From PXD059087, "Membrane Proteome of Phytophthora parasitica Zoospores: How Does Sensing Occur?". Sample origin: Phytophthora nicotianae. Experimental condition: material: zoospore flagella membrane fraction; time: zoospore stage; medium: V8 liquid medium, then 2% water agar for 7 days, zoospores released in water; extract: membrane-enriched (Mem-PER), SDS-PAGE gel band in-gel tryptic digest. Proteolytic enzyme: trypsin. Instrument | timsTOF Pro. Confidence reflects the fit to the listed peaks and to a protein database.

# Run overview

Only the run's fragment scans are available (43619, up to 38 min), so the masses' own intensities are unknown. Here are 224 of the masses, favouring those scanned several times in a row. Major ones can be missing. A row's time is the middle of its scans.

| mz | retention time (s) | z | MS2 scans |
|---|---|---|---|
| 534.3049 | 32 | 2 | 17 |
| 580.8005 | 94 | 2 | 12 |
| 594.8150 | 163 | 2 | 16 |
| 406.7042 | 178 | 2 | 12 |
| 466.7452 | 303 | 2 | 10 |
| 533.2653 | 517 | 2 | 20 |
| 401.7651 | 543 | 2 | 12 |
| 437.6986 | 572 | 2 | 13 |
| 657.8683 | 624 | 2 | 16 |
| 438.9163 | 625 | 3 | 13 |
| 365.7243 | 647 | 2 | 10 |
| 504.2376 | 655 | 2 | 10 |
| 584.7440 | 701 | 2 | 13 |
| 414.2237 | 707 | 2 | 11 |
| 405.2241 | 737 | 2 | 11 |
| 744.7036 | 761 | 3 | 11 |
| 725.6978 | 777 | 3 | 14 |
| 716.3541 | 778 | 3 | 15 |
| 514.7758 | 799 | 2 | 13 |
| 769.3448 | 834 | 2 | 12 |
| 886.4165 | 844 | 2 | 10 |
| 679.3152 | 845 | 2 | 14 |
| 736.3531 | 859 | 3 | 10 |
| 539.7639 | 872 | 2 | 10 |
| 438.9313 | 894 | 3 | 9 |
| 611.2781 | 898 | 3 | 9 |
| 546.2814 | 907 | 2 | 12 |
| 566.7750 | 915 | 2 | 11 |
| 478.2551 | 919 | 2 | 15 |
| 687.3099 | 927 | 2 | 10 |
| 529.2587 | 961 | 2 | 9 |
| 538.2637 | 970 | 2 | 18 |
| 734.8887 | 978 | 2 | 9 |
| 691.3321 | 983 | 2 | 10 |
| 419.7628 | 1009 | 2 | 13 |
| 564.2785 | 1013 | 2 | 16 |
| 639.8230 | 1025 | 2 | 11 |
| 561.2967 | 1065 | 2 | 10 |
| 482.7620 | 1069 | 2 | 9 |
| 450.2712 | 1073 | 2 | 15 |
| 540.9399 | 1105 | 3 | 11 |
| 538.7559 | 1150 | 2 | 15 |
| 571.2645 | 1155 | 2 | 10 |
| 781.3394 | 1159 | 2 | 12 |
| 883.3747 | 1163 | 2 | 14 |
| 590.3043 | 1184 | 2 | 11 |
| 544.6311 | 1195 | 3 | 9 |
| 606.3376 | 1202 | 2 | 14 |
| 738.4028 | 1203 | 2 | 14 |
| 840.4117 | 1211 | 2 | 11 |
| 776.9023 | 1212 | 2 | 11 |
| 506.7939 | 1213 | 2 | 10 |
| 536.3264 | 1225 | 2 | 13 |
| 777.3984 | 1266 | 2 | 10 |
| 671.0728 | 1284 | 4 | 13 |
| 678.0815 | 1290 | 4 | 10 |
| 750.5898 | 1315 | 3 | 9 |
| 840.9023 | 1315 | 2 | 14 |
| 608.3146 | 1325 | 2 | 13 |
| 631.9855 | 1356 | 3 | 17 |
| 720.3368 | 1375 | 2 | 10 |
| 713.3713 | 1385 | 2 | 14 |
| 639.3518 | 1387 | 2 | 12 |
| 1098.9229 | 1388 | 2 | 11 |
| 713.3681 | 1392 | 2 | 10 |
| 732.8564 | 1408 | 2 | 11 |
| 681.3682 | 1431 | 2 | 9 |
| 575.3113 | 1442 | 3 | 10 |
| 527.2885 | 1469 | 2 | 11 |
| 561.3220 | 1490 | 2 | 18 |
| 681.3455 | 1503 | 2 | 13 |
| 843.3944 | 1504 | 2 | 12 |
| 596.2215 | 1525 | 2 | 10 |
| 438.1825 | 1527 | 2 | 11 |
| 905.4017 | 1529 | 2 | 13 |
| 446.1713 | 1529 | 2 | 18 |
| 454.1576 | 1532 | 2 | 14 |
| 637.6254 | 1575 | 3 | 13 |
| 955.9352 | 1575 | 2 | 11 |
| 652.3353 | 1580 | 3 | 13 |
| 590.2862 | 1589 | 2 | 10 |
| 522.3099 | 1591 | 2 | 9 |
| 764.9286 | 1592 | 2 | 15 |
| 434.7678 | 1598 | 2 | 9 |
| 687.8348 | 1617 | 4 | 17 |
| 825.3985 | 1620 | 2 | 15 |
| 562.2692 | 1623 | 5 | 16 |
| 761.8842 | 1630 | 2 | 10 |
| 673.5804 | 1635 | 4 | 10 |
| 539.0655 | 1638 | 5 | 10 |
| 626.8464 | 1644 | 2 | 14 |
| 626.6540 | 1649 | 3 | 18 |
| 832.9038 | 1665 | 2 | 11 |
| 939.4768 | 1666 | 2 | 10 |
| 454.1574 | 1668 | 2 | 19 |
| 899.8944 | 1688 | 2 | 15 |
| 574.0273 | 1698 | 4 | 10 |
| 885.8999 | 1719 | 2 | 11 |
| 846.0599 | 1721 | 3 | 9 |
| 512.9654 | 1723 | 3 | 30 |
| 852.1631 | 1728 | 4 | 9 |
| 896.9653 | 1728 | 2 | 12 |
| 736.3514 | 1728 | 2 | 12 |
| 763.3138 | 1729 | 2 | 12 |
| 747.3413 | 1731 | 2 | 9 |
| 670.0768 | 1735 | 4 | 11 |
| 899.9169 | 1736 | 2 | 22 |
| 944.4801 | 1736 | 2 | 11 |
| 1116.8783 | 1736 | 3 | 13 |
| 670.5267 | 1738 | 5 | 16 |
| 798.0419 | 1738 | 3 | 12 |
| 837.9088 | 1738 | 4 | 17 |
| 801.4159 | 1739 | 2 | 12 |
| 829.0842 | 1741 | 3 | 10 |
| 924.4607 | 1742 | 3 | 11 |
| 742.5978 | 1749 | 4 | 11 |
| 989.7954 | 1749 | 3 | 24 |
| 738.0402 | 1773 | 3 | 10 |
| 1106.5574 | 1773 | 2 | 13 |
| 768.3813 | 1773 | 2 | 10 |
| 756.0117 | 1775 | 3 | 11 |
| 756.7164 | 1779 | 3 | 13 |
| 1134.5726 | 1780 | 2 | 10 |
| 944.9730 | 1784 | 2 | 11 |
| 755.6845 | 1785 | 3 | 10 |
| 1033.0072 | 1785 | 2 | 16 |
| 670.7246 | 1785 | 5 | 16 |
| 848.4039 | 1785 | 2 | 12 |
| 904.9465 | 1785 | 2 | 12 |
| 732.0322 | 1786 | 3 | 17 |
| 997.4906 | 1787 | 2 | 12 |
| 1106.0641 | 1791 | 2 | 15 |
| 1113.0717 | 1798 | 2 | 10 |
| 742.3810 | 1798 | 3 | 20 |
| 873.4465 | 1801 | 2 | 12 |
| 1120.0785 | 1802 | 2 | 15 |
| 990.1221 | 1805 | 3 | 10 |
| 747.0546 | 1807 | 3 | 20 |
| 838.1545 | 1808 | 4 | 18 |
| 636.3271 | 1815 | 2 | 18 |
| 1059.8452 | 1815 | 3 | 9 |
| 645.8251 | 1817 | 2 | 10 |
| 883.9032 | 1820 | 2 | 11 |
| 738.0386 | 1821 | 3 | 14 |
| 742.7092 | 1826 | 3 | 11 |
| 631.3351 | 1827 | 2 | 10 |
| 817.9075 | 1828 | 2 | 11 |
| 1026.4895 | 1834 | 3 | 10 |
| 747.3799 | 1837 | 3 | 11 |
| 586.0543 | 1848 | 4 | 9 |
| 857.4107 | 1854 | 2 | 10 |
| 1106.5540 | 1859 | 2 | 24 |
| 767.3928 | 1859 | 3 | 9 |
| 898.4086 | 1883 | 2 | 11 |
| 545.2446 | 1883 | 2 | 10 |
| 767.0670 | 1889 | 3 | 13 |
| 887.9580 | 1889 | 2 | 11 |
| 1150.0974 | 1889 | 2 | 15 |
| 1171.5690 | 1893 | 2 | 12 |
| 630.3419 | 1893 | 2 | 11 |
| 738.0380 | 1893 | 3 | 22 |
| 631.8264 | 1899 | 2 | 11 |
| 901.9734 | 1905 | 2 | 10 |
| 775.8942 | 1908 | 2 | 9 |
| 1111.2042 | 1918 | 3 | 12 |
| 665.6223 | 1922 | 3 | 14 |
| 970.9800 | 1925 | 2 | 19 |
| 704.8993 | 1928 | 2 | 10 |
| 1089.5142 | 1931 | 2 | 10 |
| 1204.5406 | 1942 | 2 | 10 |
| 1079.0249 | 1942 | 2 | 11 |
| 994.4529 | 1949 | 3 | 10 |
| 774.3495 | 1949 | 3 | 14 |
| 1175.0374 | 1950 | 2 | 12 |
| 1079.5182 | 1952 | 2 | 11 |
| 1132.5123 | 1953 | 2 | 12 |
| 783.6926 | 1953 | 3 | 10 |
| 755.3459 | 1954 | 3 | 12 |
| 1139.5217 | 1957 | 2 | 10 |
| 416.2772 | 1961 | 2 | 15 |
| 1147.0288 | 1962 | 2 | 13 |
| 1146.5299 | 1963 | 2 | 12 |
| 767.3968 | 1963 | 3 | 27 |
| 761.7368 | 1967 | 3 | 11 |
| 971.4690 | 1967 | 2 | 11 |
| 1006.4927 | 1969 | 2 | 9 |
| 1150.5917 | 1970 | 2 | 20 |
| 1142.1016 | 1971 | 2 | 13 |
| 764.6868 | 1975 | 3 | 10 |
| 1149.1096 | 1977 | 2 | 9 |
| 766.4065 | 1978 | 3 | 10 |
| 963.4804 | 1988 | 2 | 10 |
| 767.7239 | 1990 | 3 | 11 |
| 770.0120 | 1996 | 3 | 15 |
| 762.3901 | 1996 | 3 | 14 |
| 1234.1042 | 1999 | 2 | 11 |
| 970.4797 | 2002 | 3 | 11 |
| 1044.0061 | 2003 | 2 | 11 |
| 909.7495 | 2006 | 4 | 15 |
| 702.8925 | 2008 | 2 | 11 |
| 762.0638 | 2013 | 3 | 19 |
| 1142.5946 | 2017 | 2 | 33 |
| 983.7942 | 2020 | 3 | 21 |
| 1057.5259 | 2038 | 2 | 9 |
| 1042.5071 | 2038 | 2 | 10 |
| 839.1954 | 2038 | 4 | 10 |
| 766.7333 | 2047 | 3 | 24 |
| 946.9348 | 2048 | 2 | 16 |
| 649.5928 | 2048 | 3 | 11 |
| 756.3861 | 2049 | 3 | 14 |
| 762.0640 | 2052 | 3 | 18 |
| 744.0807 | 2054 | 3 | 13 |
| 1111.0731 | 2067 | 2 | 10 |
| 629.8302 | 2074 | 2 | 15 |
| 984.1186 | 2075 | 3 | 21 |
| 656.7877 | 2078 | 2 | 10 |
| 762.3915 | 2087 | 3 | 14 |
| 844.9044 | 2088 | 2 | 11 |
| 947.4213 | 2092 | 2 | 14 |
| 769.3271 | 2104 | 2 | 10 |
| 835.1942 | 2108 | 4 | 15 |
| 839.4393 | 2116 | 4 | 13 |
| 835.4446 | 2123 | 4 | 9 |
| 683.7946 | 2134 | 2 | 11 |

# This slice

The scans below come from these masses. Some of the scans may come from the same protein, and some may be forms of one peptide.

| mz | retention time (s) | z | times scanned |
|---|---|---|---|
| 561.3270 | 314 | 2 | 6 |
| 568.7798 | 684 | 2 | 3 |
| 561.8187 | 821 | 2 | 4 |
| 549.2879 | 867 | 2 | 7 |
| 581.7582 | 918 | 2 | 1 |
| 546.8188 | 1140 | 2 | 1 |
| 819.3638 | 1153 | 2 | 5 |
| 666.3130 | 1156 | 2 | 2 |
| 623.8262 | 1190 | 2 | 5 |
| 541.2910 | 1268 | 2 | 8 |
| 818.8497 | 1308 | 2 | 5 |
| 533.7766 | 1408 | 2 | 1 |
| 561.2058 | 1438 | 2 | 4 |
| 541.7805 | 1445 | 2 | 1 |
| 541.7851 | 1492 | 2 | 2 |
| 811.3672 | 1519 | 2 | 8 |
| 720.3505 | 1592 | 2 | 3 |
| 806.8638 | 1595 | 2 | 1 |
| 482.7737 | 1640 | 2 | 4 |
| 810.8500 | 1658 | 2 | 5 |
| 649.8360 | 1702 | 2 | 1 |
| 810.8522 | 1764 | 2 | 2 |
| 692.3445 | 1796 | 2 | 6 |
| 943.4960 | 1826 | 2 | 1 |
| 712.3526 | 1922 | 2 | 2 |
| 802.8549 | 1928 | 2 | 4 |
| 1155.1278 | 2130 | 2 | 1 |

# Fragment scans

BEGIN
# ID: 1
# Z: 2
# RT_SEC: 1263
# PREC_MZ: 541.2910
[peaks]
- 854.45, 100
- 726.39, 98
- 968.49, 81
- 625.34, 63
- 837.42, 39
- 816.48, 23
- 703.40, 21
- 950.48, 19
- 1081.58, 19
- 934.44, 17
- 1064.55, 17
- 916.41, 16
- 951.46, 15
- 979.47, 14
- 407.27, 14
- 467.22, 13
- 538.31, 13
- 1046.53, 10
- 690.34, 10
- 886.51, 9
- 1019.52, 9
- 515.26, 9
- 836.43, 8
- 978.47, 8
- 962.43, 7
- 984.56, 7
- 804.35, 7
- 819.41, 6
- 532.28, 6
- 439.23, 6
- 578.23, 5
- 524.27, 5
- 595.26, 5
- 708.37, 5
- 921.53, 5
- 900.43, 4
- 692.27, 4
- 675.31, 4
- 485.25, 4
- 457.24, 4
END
Candidates, best first: {"LNQTSMFIK": "99%"}
Source protein: Cytochrome c oxidase subunit 2 (cox2, A0A222AK54)
Assigned peaks: 407.27 [y3]; 439.23 [b4-H2O]; 457.24 [b4]; 532.28 [prec-H2O++]; 538.31 [y4]; 625.34 [y5]; 675.31 [b6]; 708.37 [y6-H2O]; 726.39 [y6]; 836.43 [y7-H2O]; 837.42 [y7-NH3]; 854.45 [y7]; 950.48 [y8-H2O]; 951.46 [y8-NH3]; 968.49 [y8]; 1081.58 [prec]

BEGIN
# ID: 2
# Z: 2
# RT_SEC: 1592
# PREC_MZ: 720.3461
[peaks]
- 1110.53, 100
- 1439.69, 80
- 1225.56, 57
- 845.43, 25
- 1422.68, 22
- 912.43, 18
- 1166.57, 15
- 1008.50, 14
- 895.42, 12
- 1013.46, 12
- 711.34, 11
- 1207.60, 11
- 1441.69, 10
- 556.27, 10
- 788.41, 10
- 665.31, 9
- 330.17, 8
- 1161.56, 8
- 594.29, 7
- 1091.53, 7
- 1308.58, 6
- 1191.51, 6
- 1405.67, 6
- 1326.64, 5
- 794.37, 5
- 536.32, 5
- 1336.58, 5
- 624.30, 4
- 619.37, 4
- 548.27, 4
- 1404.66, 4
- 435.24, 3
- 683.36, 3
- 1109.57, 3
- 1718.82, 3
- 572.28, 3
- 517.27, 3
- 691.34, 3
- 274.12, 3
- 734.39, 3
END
Candidates, best first: {"TLDPTNDM(+15.99)TFLR": "99%"}
Source protein: Myosin protein (AM588_10005309, A0A0W8D9A0)
Assigned peaks: 330.17 [b3]; 536.32 [y4]; 624.30 [b6-H2O]; 683.36 [y5]; 711.34 [prec-H2O++]; 734.39 [y6-CH4SO]; 912.43 [y7]; 1013.46 [y8]; 1110.53 [y9]; 1161.56 [y10-CH4SO]; 1225.56 [y10]; 1439.69 [prec]

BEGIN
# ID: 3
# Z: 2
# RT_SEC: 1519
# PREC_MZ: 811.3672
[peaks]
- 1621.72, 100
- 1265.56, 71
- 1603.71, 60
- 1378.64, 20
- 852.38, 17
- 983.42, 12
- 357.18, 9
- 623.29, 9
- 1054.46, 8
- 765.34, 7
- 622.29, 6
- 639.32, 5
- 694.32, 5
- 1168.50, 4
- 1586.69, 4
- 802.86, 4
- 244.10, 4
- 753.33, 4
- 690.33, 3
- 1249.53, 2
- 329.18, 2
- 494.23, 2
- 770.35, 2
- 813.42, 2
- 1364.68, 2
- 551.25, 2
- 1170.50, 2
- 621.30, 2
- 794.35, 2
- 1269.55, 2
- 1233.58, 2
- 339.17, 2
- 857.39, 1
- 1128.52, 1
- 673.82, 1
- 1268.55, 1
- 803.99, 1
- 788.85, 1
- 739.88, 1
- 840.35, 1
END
Candidates, best first: {"QDLPNAMSAAEMTDK": "99%"}
Source protein: ADP-ribosylation factor (AM587_10016134, A0A0W8BJK9)
Assigned peaks: 329.18 [a3]; 339.17 [b3-H2O]; 357.18 [b3]; 494.23 [y4]; 551.25 [b5-NH3]; 621.30 [b6-H2O]; 622.29 [b6-NH3]; 639.32 [b6]; 694.32 [y6]; 753.33 [b7-NH3]; 765.34 [y7]; 770.35 [b7]; 802.86 [prec-NH3++]; 840.35 [b8-NH3]; 852.38 [y8]; 857.39 [b8]; 983.42 [y9]; 1054.46 [y10]; 1128.52 [b11]; 1168.50 [y11]; 1265.56 [y12]; 1378.64 [y13]; 1621.72 [prec]

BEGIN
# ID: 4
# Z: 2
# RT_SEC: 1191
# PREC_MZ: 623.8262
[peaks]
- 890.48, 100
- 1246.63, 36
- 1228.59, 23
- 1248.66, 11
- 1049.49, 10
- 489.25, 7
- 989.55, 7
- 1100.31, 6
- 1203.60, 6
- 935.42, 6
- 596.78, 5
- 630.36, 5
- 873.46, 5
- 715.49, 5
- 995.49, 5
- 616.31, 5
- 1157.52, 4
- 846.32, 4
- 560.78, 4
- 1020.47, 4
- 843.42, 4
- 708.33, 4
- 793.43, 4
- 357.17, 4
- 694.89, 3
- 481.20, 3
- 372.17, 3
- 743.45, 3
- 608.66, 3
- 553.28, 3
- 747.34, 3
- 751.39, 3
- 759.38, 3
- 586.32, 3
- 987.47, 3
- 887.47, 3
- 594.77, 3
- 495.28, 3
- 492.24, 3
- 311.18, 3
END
Candidates, best first: {"EQVPYEVGVAR": "90%"}
Source protein: NAD(P)(+) transhydrogenase (Si-specific) (L915_01044, W2JUM5)
Assigned peaks: 495.28 [y9++]; 630.36 [y6]; 793.43 [y7]; 873.46 [y8-NH3]; 890.48 [y8]; 989.55 [y9]

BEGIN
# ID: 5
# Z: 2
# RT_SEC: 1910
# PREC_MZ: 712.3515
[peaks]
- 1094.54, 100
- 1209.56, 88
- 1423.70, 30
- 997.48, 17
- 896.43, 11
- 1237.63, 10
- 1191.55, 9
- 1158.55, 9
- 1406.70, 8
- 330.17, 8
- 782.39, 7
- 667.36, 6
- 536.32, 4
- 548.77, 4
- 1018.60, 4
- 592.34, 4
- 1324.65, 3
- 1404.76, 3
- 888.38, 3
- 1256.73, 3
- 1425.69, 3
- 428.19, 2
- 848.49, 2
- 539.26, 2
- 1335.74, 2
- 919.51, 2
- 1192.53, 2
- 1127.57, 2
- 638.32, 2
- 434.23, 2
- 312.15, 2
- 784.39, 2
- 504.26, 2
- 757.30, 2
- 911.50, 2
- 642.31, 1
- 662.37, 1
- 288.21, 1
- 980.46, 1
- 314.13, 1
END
Against scan 2, this peptide measures about 15.99 Da lighter. Shared peaks include scan 2's b3 and y4. Moved by the same mass: that scan's y5 to 667.36, y7 to 896.43, y8 to 997.48, y9 to 1094.54, y10 to 1209.56.
Candidates, best first: {"TLDPTNDMTFLR": "99%"}
Source protein: Myosin protein (AM588_10005309, A0A0W8D9A0)
Assigned peaks: 288.21 [y2]; 312.15 [b3-H2O]; 330.17 [b3]; 536.32 [y4]; 539.26 [y9-NH3++]; 642.31 [b6]; 667.36 [y5]; 782.39 [y6]; 888.38 [b8]; 896.43 [y7]; 980.46 [y8-NH3]; 997.48 [y8]; 1094.54 [y9]; 1191.55 [y10-H2O]; 1192.53 [y10-NH3]; 1209.56 [y10]; 1423.70 [prec]

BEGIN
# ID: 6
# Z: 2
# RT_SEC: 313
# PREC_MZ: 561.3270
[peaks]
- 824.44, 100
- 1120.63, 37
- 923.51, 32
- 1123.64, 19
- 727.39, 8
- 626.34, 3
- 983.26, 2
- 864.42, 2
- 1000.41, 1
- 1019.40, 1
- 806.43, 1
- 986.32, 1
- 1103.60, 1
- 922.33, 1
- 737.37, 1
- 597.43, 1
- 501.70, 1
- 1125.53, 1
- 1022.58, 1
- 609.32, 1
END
Candidates, best first: {"VVVPTNSHIR": "99%"}
Source protein: Cytochrome c oxidase subunit 2 (cox2, A0A222AK54)
Assigned peaks: 609.32 [y5-NH3]; 626.34 [y5]; 727.39 [y6]; 806.43 [y7-H2O]; 824.44 [y7]; 923.51 [y8]; 1022.58 [y9]

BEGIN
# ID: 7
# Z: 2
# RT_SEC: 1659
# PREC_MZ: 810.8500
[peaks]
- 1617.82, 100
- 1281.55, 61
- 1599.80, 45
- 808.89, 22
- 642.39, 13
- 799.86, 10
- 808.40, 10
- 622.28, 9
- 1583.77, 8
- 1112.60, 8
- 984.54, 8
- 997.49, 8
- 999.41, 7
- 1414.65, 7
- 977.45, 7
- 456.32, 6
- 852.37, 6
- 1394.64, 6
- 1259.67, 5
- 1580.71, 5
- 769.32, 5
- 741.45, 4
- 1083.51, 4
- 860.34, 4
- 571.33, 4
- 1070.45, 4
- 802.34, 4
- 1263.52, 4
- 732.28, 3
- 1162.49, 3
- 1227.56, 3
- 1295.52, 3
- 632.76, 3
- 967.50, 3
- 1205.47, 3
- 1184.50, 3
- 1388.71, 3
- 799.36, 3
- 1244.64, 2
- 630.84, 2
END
Candidates, best first: {"(-17.03)-QDLPNAM(+15.99)SAAEMTDK": "90%"}
Source protein: ADP-ribosylation factor (AM587_10016134, A0A0W8BJK9)
Assigned peaks: 622.28 [b6]; 632.76 [y12-NH3++]; 769.32 [b7]; 802.34 [prec-NH3++]; 852.37 [y8]; 999.41 [y9]; 1070.45 [y10]; 1184.50 [y11]; 1281.55 [y12]; 1394.64 [y13]
Probably co-isolated: QTEFQDQVADPLVK (2+, m/z 809.41): 456.32 [y4]; 642.39 [y6]; 741.45 [y7]; 984.54 [y9]; 1112.60 [y10]; 1259.67 [y11]; 1388.71 [y12]

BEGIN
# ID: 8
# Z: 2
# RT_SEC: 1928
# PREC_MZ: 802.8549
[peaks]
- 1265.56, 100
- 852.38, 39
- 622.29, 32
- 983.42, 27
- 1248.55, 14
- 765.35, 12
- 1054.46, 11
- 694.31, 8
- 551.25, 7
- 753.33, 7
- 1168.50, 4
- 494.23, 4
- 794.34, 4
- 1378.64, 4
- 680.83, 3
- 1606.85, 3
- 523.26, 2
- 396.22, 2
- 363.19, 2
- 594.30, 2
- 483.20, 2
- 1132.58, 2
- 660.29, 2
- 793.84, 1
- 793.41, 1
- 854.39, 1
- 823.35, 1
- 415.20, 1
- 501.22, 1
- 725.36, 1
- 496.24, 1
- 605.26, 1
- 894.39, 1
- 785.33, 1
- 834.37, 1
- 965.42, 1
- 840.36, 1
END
Against scan 7, the neutral mass is about 15.99 Da lighter. Recurring here: scan 7's b6 and y8. Shifted by that mass: that scan's b7 to 753.33, y9 to 983.42, y10 to 1054.46, y11 to 1168.50, y12 to 1265.56.
Candidates, best first: {"(-17.03)-QDLPNAMSAAEMTDK": "99%"}
Source protein: ADP-ribosylation factor (AM587_10016134, A0A0W8BJK9)
Assigned peaks: 363.19 [y3]; 494.23 [y4]; 523.26 [a5]; 551.25 [b5]; 605.26 [b6-NH3]; 622.29 [b6]; 694.31 [y6]; 753.33 [b7]; 765.35 [y7]; 793.84 [prec-H2O++]; 794.34 [prec-NH3++]; 834.37 [y8-H2O]; 840.36 [b8]; 852.38 [y8]; 965.42 [b10-NH3]; 983.42 [y9]; 1054.46 [y10]; 1168.50 [y11]; 1265.56 [y12]; 1378.64 [y13]

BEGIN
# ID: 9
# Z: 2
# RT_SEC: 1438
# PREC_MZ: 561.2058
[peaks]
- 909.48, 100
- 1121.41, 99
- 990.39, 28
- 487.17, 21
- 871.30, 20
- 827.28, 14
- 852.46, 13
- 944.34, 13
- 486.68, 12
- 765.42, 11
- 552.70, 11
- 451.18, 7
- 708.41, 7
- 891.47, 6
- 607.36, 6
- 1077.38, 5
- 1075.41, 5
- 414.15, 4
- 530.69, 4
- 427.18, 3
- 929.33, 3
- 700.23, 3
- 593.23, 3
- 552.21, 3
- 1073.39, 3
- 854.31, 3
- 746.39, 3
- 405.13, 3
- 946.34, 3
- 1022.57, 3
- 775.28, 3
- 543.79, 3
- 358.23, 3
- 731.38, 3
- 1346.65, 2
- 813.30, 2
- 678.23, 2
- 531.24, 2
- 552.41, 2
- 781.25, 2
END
Candidates, best first: no peptide assigned
Several fragments fit a peptide of similar m/z: VIGSGTFSVVR (2+, m/z 561.32): 607.36 [y5]; 765.42 [y7]; 852.46 [y8]; 909.48 [y9]; 1022.57 [y10]

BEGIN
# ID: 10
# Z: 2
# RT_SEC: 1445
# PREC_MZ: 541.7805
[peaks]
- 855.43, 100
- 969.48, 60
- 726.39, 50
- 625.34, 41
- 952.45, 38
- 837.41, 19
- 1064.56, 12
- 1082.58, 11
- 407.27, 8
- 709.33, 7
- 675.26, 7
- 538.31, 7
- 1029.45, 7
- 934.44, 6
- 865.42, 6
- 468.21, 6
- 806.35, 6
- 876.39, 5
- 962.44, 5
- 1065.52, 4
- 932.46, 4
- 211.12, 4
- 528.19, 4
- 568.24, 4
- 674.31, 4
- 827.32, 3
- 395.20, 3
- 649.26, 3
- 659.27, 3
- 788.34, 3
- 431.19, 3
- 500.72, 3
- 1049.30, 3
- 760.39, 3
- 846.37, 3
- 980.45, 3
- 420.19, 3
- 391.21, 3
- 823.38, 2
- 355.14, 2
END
Against scan 1, the neutral mass is about 0.98 Da heavier. Recurring here: that scan's y3, y4, y5 and y6. Shifted by that mass: scan 1's y7 to 855.43, y8 to 969.48.
Candidates, best first: {"LNQ(+0.98)TSMFIK": "98%"}
Source protein: Cytochrome c oxidase subunit 2 (cox2, A0A222AK54)
Assigned peaks: 407.27 [y3]; 538.31 [y4]; 625.34 [y5]; 659.27 [b6-NH3]; 726.39 [y6]; 806.35 [b7-NH3]; 823.38 [b7]; 837.41 [y7-H2O]; 855.43 [y7]; 952.45 [y8-NH3]; 969.48 [y8]

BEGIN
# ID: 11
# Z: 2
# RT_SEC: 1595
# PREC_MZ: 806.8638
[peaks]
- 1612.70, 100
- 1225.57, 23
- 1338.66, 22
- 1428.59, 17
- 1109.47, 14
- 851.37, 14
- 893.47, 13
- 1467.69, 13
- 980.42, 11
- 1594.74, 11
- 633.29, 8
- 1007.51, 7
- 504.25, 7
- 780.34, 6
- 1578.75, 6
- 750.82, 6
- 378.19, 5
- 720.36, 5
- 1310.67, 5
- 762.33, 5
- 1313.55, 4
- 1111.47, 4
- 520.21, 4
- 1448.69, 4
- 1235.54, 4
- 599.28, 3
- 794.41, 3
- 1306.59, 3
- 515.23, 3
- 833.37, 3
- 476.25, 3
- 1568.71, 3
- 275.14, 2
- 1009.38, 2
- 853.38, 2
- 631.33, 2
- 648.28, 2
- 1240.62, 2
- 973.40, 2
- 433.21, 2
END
Candidates, best first: {"IADGFEEAC(+57.02)EIAC(+57.02)K": "90%"}
Source protein: T-complex protein 1 subunit epsilon (AM587_10003915, A0A0W8CZB5)
Assigned peaks: 378.19 [y3]; 504.25 [b5]; 633.29 [b6]; 648.28 [y11-H2O++]; 762.33 [b7]; 780.34 [y6]; 833.37 [b8]; 851.37 [y7]; 980.42 [y8]; 1109.47 [y9]; 1235.54 [b11]; 1313.55 [y11]; 1428.59 [y12]; 1612.70 [prec]

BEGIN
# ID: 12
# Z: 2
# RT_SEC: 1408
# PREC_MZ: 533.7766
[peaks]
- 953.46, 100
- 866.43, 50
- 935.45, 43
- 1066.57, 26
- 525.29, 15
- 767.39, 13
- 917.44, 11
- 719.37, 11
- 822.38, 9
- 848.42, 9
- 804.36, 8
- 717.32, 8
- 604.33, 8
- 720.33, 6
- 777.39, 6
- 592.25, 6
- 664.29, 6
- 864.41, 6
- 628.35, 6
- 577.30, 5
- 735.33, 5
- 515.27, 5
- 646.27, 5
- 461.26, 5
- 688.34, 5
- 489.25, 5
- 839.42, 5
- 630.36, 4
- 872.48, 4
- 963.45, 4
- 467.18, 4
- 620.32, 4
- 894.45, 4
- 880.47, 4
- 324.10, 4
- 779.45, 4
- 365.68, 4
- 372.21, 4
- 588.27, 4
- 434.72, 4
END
Candidates, best first: no reliable match

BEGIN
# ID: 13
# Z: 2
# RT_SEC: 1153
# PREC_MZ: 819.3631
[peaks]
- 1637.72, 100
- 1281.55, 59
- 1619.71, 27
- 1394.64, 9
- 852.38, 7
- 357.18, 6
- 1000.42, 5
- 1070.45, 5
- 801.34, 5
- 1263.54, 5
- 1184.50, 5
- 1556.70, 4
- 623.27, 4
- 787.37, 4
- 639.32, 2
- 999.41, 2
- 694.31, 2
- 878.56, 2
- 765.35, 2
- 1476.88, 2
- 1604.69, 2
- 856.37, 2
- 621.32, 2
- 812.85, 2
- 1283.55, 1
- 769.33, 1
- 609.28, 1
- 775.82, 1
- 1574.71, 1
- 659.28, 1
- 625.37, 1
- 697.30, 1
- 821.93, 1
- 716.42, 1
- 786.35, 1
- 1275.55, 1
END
Compared with scan 3, the neutral mass is about 15.99 Da heavier. The peaks in common include that scan's b3, b6, y6, y7 and y8. Moved by the same mass: that scan's b7 to 786.35, y9 to 999.41, y10 to 1070.45, y11 to 1184.50, y12 to 1281.55.
Candidates, best first: {"QDLPNAM(+15.99)SAAEMTDK": "99%"}
Source protein: ADP-ribosylation factor (AM587_10016134, A0A0W8BJK9)
Assigned peaks: 357.18 [b3]; 621.32 [b6-H2O]; 623.27 [y5]; 639.32 [b6]; 694.31 [y6]; 765.35 [y7]; 769.33 [b7-NH3]; 786.35 [b7]; 787.37 [prec-CH4SO++]; 852.38 [y8]; 856.37 [b8-NH3]; 999.41 [y9]; 1070.45 [y10]; 1184.50 [y11]; 1263.54 [y12-H2O]; 1275.55 [b12]; 1281.55 [y12]; 1394.64 [y13]; 1637.72 [prec]

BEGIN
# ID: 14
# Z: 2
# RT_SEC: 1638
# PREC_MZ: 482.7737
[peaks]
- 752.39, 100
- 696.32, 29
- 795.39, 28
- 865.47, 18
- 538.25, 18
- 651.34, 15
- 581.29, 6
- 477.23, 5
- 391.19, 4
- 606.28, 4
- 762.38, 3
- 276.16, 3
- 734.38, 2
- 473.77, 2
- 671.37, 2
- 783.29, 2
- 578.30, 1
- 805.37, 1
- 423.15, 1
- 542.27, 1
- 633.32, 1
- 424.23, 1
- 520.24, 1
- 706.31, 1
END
Candidates, best first: {"VITLFDEK": "99%"}
Source protein: Cytochrome c oxidase subunit 2 (cox2, A0A222AK54)
Assigned peaks: 276.16 [y2]; 391.19 [y3]; 424.23 [y7-H2O++]; 473.77 [prec-H2O++]; 477.23 [int(TLFD)]; 520.24 [y4-H2O]; 538.25 [y4]; 633.32 [y5-H2O]; 651.34 [y5]; 671.37 [b6-H2O]; 734.38 [y6-H2O]; 752.39 [y6]; 865.47 [y7]

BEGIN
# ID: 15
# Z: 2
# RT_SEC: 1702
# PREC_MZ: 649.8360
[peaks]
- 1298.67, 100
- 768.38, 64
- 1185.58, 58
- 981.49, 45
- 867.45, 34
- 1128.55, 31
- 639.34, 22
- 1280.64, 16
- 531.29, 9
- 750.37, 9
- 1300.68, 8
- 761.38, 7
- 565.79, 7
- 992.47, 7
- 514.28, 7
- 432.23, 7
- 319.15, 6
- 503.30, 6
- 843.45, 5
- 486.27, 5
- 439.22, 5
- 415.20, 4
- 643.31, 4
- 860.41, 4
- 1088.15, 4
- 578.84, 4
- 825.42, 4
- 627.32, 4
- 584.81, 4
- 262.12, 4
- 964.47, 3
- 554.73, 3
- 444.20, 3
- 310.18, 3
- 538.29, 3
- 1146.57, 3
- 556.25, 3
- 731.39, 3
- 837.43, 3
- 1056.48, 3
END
Candidates, best first: {"IGFNVETVEYK": "99%"}
Source protein: ADP-ribosylation factor (AM587_10016134, A0A0W8BJK9)
Assigned peaks: 310.18 [y2]; 415.20 [b4-NH3]; 432.23 [b4]; 439.22 [y3]; 503.30 [a5]; 531.29 [b5]; 538.29 [y4]; 639.34 [y5]; 643.31 [b6-NH3]; 750.37 [y6-H2O]; 761.38 [b7]; 768.38 [y6]; 867.45 [y7]; 964.47 [y8-NH3]; 981.49 [y8]; 1185.58 [y10]; 1298.67 [prec]

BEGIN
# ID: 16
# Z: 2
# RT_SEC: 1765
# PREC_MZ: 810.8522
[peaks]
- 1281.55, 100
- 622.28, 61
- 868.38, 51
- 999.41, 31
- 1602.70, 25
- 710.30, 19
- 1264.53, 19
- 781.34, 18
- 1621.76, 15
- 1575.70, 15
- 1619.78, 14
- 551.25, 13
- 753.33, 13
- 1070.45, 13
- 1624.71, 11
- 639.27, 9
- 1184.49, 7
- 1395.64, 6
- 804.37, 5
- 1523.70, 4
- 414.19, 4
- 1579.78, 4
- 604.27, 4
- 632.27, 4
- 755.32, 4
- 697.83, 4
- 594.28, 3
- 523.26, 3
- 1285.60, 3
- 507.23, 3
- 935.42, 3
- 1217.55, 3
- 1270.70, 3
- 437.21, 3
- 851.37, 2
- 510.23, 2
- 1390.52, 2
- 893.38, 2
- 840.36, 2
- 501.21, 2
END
The same precursor as scan 7, but 2 min later. A modification may sit on another residue here, which would move the fragments between the two sites. The peaks in common include scan 7's b6, y9, y10, y11 and y12.
Candidates, best first: {"(-17.03)-QDLPNAMSAAEM(+15.99)TDK": "99%"}
Source protein: ADP-ribosylation factor (AM587_10016134, A0A0W8BJK9)
Assigned peaks: 437.21 [b4]; 501.21 [int(PNAMS)]; 510.23 [y4]; 523.26 [a5]; 551.25 [b5]; 604.27 [b6-H2O]; 622.28 [b6]; 632.27 [y12-H2O++]; 639.27 [y5]; 697.83 [y13++]; 710.30 [y6]; 753.33 [b7]; 781.34 [y7]; 804.37 [y8-CH4SO]; 840.36 [b8]; 868.38 [y8]; 893.38 [b9-H2O]; 935.42 [y9-CH4SO]; 999.41 [y9]; 1070.45 [y10]; 1184.49 [y11]; 1217.55 [y12-CH4SO]; 1264.53 [y12-NH3]; 1281.55 [y12]

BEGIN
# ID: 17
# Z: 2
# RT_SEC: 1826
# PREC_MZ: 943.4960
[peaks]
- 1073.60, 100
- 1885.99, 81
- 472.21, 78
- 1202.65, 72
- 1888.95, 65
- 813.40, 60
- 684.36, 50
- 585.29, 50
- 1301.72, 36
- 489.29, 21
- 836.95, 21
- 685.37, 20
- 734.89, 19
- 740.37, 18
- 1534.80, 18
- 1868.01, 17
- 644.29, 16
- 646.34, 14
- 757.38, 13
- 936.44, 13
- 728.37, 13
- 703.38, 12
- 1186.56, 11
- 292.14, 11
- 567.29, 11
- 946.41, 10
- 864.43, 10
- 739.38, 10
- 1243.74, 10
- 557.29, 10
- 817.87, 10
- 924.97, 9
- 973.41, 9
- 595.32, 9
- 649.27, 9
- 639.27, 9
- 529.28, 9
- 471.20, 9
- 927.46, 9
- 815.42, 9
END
Candidates, best first: {"DVQEIVEPTTATNTLVR": "90%"}
Source protein: Major Facilitator Superfamily (MFS) (AM587_10001340, W2JDY4)
Assigned peaks: 472.21 [b4]; 557.29 [a5]; 567.29 [b5-H2O]; 585.29 [b5]; 684.36 [b6]; 813.40 [b7]; 1073.60 [y10]; 1202.65 [y11]; 1301.72 [y12]; 1885.99 [prec]

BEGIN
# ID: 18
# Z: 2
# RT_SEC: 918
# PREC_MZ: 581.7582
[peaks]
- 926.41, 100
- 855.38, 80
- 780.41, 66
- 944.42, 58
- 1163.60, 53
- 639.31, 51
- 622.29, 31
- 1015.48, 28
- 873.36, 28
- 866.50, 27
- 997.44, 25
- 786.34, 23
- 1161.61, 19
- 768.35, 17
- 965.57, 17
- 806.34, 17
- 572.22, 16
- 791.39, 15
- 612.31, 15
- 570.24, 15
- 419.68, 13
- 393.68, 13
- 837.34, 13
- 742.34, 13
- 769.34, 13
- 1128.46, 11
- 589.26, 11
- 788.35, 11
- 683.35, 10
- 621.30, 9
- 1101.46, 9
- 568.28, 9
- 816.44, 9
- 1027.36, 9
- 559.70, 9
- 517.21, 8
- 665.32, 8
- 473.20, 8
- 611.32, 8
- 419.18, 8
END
Against scan 13, the neutral mass is about 475.21 Da lighter. The peaks in common include scan 13's b6 and b7. Shifted by that mass: scan 13's y12 to 806.34 (y8 here).
Candidates, best first: {"QDLPNAM(+15.99)SAAE": "99%"}
Source protein: ADP-ribosylation factor (AM587_10016134, A0A0W8BJK9)
Assigned peaks: 517.21 [int(PNAM(+15.99)S)]; 568.28 [b5]; 611.32 [a6]; 621.30 [b6-H2O]; 622.29 [b6-NH3]; 639.31 [b6]; 742.34 [y8-CH4SO]; 768.35 [b7-H2O]; 786.34 [b7]; 806.34 [y8]; 855.38 [b8-H2O]; 873.36 [b8]; 926.41 [b9-H2O]; 944.42 [b9]; 997.44 [b10-H2O]

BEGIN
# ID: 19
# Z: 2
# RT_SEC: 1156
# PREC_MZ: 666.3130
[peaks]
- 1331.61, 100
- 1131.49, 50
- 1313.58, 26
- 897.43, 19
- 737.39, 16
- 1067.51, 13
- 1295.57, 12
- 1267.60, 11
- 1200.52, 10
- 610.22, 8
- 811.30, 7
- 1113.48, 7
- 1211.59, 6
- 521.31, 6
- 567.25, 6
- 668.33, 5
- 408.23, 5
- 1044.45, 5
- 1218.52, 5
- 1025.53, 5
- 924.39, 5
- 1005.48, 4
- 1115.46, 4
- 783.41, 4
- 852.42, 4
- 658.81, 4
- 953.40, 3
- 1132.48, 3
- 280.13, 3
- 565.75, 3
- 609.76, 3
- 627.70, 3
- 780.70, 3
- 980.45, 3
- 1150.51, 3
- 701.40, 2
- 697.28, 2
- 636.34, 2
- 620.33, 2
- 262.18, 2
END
Candidates, best first: {"LSSM(+15.99)C(+57.02)TDIFNK": "90%"}
Source protein: Major Facilitator Superfamily (MFS) (AM587_10001340, W2JDY4)
Assigned peaks: 408.23 [y3]; 521.31 [y4]; 609.76 [y10++]; 636.34 [y5]; 737.39 [y6]; 811.30 [b7]; 897.43 [y7]; 924.39 [b8]; 980.45 [y8-CH4SO]; 1044.45 [y8]; 1113.48 [y9-H2O]; 1131.49 [y9]; 1200.52 [y10-H2O]; 1218.52 [y10]; 1331.61 [prec]

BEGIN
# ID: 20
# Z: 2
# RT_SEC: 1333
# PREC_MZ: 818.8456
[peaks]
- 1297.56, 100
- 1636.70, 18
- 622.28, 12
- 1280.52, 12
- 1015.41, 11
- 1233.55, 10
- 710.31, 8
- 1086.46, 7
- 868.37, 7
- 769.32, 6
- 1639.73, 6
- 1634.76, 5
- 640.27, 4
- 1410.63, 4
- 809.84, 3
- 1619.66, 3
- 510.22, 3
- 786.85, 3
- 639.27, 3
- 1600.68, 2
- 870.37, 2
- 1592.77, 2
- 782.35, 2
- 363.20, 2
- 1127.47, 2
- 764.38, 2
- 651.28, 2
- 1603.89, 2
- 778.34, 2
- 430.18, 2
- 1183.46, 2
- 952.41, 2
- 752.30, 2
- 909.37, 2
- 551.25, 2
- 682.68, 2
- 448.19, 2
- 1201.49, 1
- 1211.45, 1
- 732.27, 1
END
Against scan 16, this peptide measures about 15.99 Da heavier. The peaks in common include that scan's b5, b6, y4, y5, y6 and y8. Shifted by that mass: that scan's b7 to 769.32, y9 to 1015.41, y10 to 1086.46, y12 to 1297.56.
Candidates, best first: {"(-17.03)-QDLPNAM(+15.99)SAAEM(+15.99)TDK": "99%"}
Source protein: ADP-ribosylation factor (AM587_10016134, A0A0W8BJK9)
Assigned peaks: 430.18 [int(PNAM(+15.99))]; 510.22 [y4]; 551.25 [b5]; 622.28 [b6]; 639.27 [y5]; 640.27 [y12-H2O++]; 710.31 [y6]; 752.30 [b7-NH3]; 769.32 [b7]; 786.85 [prec-CH4SO++]; 809.84 [prec-H2O++]; 868.37 [y8]; 909.37 [b9-H2O]; 1015.41 [y9]; 1086.46 [y10]; 1127.47 [b11]; 1183.46 [y11-NH3]; 1233.55 [y12-CH4SO]; 1280.52 [y12-NH3]; 1297.56 [y12]; 1410.63 [y13]

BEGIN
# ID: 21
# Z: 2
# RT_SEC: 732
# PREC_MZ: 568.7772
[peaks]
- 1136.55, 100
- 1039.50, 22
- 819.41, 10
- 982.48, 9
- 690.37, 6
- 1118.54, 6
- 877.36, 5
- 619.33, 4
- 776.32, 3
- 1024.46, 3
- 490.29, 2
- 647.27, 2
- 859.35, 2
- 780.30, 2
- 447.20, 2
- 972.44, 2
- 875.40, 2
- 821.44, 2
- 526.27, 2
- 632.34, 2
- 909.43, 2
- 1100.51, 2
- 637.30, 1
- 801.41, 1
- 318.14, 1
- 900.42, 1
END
Candidates, best first: {"PGYEAEETIK": "99%"}
Source protein: Myosin protein (AM588_10005309, A0A0W8D9A0)
Assigned peaks: 490.29 [y4]; 619.33 [y5]; 647.27 [b6]; 690.37 [y6]; 776.32 [b7]; 801.41 [y7-H2O]; 819.41 [y7]; 859.35 [b8-H2O]; 877.36 [b8]; 972.44 [b9-H2O]; 982.48 [y8]; 1039.50 [y9]; 1136.55 [prec]

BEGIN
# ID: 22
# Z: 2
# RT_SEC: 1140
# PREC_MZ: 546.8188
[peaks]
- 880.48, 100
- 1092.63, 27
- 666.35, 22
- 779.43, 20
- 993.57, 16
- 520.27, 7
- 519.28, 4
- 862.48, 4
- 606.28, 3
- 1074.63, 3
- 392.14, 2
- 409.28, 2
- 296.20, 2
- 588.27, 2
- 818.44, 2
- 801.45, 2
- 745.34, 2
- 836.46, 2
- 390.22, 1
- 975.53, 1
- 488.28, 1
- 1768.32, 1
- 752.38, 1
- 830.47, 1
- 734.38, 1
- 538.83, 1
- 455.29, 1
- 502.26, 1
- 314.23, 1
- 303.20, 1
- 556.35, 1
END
Against scan 14, the neutral mass is about 128.09 Da heavier. Shifted by that mass: scan 14's y3 to 519.28 (y4 here), y4 to 666.35 (y5 here), y5 to 779.43 (y6 here), y6 to 880.48 (y7 here), y7 to 993.57 (y8 here).
Candidates, best first: {"VITLFDEKK": "99%"}
Source protein: Cytochrome c oxidase subunit 2 (cox2, A0A222AK54)
Assigned peaks: 296.20 [b3-H2O]; 390.22 [y6++]; 409.28 [b4-H2O]; 488.28 [y8-H2O++]; 502.26 [y4-NH3]; 519.28 [y4]; 556.35 [b5-H2O]; 666.35 [y5]; 779.43 [y6]; 880.48 [y7]; 993.57 [y8]; 1092.63 [prec]

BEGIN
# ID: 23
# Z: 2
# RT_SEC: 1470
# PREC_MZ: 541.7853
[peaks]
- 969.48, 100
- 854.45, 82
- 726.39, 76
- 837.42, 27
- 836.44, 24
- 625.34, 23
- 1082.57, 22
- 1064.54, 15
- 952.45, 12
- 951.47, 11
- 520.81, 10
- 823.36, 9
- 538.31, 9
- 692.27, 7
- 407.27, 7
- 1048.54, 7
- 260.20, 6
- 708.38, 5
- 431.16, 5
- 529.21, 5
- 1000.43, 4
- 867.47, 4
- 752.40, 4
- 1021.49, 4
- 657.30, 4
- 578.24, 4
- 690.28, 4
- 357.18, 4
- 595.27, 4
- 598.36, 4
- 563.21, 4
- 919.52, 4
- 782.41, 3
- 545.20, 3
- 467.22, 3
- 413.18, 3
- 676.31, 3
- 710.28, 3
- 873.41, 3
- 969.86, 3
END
The same precursor as scan 10 and at about the same time. A modification may sit on another residue here, which would move the fragments between the two sites. Recurring here: scan 10's b7, y3, y4, y5, y6 and y8.
Candidates, best first: {"LN(+0.98)QTSMFIK": "99%"}
Source protein: Cytochrome c oxidase subunit 2 (cox2, A0A222AK54)
Assigned peaks: 260.20 [y2]; 357.18 [b3]; 407.27 [y3]; 538.31 [y4]; 625.34 [y5]; 676.31 [b6]; 708.38 [y6-H2O]; 726.39 [y6]; 823.36 [b7]; 836.44 [y7-H2O]; 837.42 [y7-NH3]; 854.45 [y7]; 951.47 [y8-H2O]; 952.45 [y8-NH3]; 969.48 [y8]

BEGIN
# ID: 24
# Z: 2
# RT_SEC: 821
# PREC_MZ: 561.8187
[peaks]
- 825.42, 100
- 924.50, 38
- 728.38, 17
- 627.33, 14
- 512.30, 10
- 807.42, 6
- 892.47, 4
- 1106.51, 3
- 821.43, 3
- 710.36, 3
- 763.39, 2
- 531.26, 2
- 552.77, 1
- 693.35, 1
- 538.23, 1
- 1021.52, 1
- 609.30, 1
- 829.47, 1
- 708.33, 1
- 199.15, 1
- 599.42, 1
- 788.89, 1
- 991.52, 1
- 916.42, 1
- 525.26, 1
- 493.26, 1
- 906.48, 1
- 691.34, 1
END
Compared with scan 6, this peptide measures about 0.98 Da heavier. Moved by the same mass: that scan's y5 to 627.33, y6 to 728.38, y7 to 825.42, y8 to 924.50.
Candidates, best first: {"VVVPTN(+0.98)SHIR": "99%"}
Source protein: Cytochrome c oxidase subunit 2 (cox2, A0A222AK54)
Assigned peaks: 512.30 [y4]; 538.23 [int(PTN(+0.98)SH)]; 627.33 [y5]; 728.38 [y6]; 807.42 [y7-H2O]; 825.42 [y7]; 906.48 [y8-H2O]; 924.50 [y8]

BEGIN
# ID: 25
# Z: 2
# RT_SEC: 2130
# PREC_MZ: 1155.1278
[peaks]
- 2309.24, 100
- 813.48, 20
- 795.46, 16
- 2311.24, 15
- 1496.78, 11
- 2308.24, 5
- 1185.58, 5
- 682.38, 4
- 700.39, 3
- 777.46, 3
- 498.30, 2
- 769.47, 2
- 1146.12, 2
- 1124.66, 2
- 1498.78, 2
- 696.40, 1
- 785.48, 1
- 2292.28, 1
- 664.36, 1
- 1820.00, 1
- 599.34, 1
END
Candidates, best first: {"LGEVVTTIPTIGFNVETVEYK": "90%"}
Source protein: ADP-ribosylation factor (AM587_10016134, A0A0W8BJK9)
Assigned peaks: 498.30 [b5]; 599.34 [b6]; 682.38 [b7-H2O]; 700.39 [b7]; 785.48 [a8]; 795.46 [b8-H2O]; 813.48 [b8]; 1124.66 [b11]; 1146.12 [prec-H2O++]; 1185.58 [y10]; 1496.78 [y13]; 2309.24 [prec]

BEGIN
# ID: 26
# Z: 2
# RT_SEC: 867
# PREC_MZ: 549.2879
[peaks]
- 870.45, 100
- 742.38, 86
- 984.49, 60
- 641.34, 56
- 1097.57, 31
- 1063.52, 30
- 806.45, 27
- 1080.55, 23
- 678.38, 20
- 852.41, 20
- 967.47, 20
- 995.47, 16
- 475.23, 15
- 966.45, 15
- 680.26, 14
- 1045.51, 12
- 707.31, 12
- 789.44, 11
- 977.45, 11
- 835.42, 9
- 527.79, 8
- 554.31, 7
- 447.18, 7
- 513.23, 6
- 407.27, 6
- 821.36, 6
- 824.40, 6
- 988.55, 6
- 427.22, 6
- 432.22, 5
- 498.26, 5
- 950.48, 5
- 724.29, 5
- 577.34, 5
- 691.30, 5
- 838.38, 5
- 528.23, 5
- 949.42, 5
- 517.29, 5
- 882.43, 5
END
Relative to scan 1, this peptide measures about 15.99 Da heavier. Recurring here: that scan's y3. Moved by the same mass: scan 1's b6 to 691.30, y4 to 554.31, y5 to 641.34, y6 to 742.38, y7 to 870.45.
Candidates, best first: {"LNQTSM(+15.99)FIK": "99%"}
Source protein: Cytochrome c oxidase subunit 2 (cox2, A0A222AK54)
Assigned peaks: 407.27 [y3]; 517.29 [prec-CH4SO++]; 554.31 [y4]; 577.34 [y5-CH4SO]; 641.34 [y5]; 678.38 [y6-CH4SO]; 691.30 [b6]; 742.38 [y6]; 806.45 [y7-CH4SO]; 821.36 [b7-NH3]; 838.38 [b7]; 852.41 [y7-H2O]; 870.45 [y7]; 966.45 [y8-H2O]; 967.47 [y8-NH3]; 984.49 [y8]; 1097.57 [prec]

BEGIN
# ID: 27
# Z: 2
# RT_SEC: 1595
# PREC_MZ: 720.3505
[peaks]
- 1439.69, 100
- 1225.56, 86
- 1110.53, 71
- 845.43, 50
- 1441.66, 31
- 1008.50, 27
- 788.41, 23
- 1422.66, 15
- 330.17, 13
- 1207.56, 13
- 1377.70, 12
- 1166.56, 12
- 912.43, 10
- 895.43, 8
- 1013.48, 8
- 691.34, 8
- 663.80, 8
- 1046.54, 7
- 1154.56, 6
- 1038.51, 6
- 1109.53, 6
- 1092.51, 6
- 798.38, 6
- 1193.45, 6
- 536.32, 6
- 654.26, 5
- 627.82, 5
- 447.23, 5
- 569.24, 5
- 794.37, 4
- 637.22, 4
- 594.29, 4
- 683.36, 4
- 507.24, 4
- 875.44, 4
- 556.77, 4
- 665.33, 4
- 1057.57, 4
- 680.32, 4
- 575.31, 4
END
The same precursor as scan 2 and at about the same time. The peaks in common include that scan's b3, y4, y5, y7, y8, y9 and y10.
Candidates, best first: {"TLDPTNDM(+15.99)TFLR": "99%"}
Source protein: Myosin protein (AM588_10005309, A0A0W8D9A0)
Assigned peaks: 330.17 [b3]; 507.24 [y8++]; 536.32 [y4]; 683.36 [y5]; 798.38 [y6]; 912.43 [y7]; 1013.48 [y8]; 1092.51 [y9-H2O]; 1110.53 [y9]; 1207.56 [y10-H2O]; 1225.56 [y10]; 1439.69 [prec]

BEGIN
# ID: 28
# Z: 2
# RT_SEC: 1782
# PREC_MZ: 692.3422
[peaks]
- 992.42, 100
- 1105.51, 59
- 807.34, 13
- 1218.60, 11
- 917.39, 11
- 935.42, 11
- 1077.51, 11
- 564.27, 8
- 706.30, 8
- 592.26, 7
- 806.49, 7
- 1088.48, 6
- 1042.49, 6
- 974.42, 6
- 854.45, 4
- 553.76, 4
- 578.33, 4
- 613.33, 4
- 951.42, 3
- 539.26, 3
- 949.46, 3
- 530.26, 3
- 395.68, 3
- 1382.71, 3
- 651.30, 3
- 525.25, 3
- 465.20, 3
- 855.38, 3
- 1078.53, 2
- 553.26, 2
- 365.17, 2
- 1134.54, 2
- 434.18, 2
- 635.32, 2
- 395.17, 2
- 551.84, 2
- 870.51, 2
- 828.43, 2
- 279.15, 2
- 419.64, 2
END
Candidates, best first: {"HYYQNTQGLIF": "99%"}
Source protein: ADP-ribosylation factor (AM587_10016134, A0A0W8BJK9)
Assigned peaks: 395.17 [b6-H2O++]; 553.26 [b9++]; 592.26 [b4]; 706.30 [b5]; 807.34 [b6]; 917.39 [b7-H2O]; 935.42 [b7]; 974.42 [b8-H2O]; 992.42 [b8]; 1088.48 [b9-NH3]; 1105.51 [b9]; 1218.60 [b10]

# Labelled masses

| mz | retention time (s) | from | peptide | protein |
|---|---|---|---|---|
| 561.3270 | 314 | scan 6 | VVVPTNSHIR | cox2 |
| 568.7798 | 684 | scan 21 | PGYEAEETIK | Myosin protein (A0A0W8D9A0) |
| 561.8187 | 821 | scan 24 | VVVPTN(+0.98)SHIR | cox2 |
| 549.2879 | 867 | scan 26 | LNQTSM(+15.99)FIK | cox2 |
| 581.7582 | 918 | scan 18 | QDLPNAM(+15.99)SAAE | ADP-ribosylation factor (A0A0W8BJK9) |
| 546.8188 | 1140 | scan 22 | VITLFDEKK | cox2 |
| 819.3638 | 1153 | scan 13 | QDLPNAM(+15.99)SAAEMTDK | ADP-ribosylation factor (A0A0W8BJK9) |
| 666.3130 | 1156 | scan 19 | LSSM(+15.99)C(+57.02)TDIFNK | Major Facilitator Superfamily (MFS) (W2JDY4) |
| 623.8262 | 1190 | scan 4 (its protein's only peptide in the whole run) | EQVPYEVGVAR | NAD(P)(+) transhydrogenase (Si-specific) (W2JUM5) (rests on one peptide) |
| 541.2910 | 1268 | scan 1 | LNQTSMFIK | cox2 |
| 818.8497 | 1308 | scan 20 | (-17.03)-QDLPNAM(+15.99)SAAEM(+15.99)TDK | ADP-ribosylation factor (A0A0W8BJK9) |
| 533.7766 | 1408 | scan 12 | unassigned | - |
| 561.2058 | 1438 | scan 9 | unassigned | - |
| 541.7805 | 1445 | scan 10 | LNQ(+0.98)TSMFIK | cox2 |
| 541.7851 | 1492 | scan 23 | LN(+0.98)QTSMFIK | cox2 |
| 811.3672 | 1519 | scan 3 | QDLPNAMSAAEMTDK | ADP-ribosylation factor (A0A0W8BJK9) |
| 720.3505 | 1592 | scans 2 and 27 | TLDPTNDM(+15.99)TFLR | Myosin protein (A0A0W8D9A0) |
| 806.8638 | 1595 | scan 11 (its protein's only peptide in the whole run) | IADGFEEAC(+57.02)EIAC(+57.02)K | T-complex protein 1 subunit epsilon (A0A0W8CZB5) (rests on one peptide) |
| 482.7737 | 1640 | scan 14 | VITLFDEK | cox2 |
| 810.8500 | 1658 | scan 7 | (-17.03)-QDLPNAM(+15.99)SAAEMTDK | ADP-ribosylation factor (A0A0W8BJK9) |
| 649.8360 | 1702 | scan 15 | IGFNVETVEYK | ADP-ribosylation factor (A0A0W8BJK9) |
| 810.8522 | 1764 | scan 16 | (-17.03)-QDLPNAMSAAEM(+15.99)TDK | ADP-ribosylation factor (A0A0W8BJK9) |
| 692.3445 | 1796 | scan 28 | HYYQNTQGLIF | ADP-ribosylation factor (A0A0W8BJK9) |
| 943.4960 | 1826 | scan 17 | DVQEIVEPTTATNTLVR | Major Facilitator Superfamily (MFS) (W2JDY4) |
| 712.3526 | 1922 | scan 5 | TLDPTNDMTFLR | Myosin protein (A0A0W8D9A0) |
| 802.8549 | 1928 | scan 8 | (-17.03)-QDLPNAMSAAEMTDK | ADP-ribosylation factor (A0A0W8BJK9) |
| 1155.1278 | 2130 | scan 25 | LGEVVTTIPTIGFNVETVEYK | ADP-ribosylation factor (A0A0W8BJK9) |

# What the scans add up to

- Scans 1, 6, 10, 14, 22, 23, 24 and 26: 4 peptides of Cytochrome c oxidase subunit 2 (cox2, A0A222AK54). These scans cover residues 60-68, 167-176 and 204-212 of its 258 residues.
- Scans 2, 5, 21 and 27: 2 peptides of Myosin protein (AM588_10005309, A0A0W8D9A0). These scans cover residues 14-23 and 74-85 of its 126 residues.
- Scans 3, 7, 8, 13, 15, 16, 18, 20, 25 and 28: 5 peptides of ADP-ribosylation factor (AM587_10016134, A0A0W8BJK9). These scans cover residues 39-59, 80-90 and 128-142 of its 181 residues.
- Scans 17 and 19: 2 peptides of Major Facilitator Superfamily (MFS) (AM587_10001340, W2JDY4). These scans cover residues 299-315 and 349-359 of its 563 residues.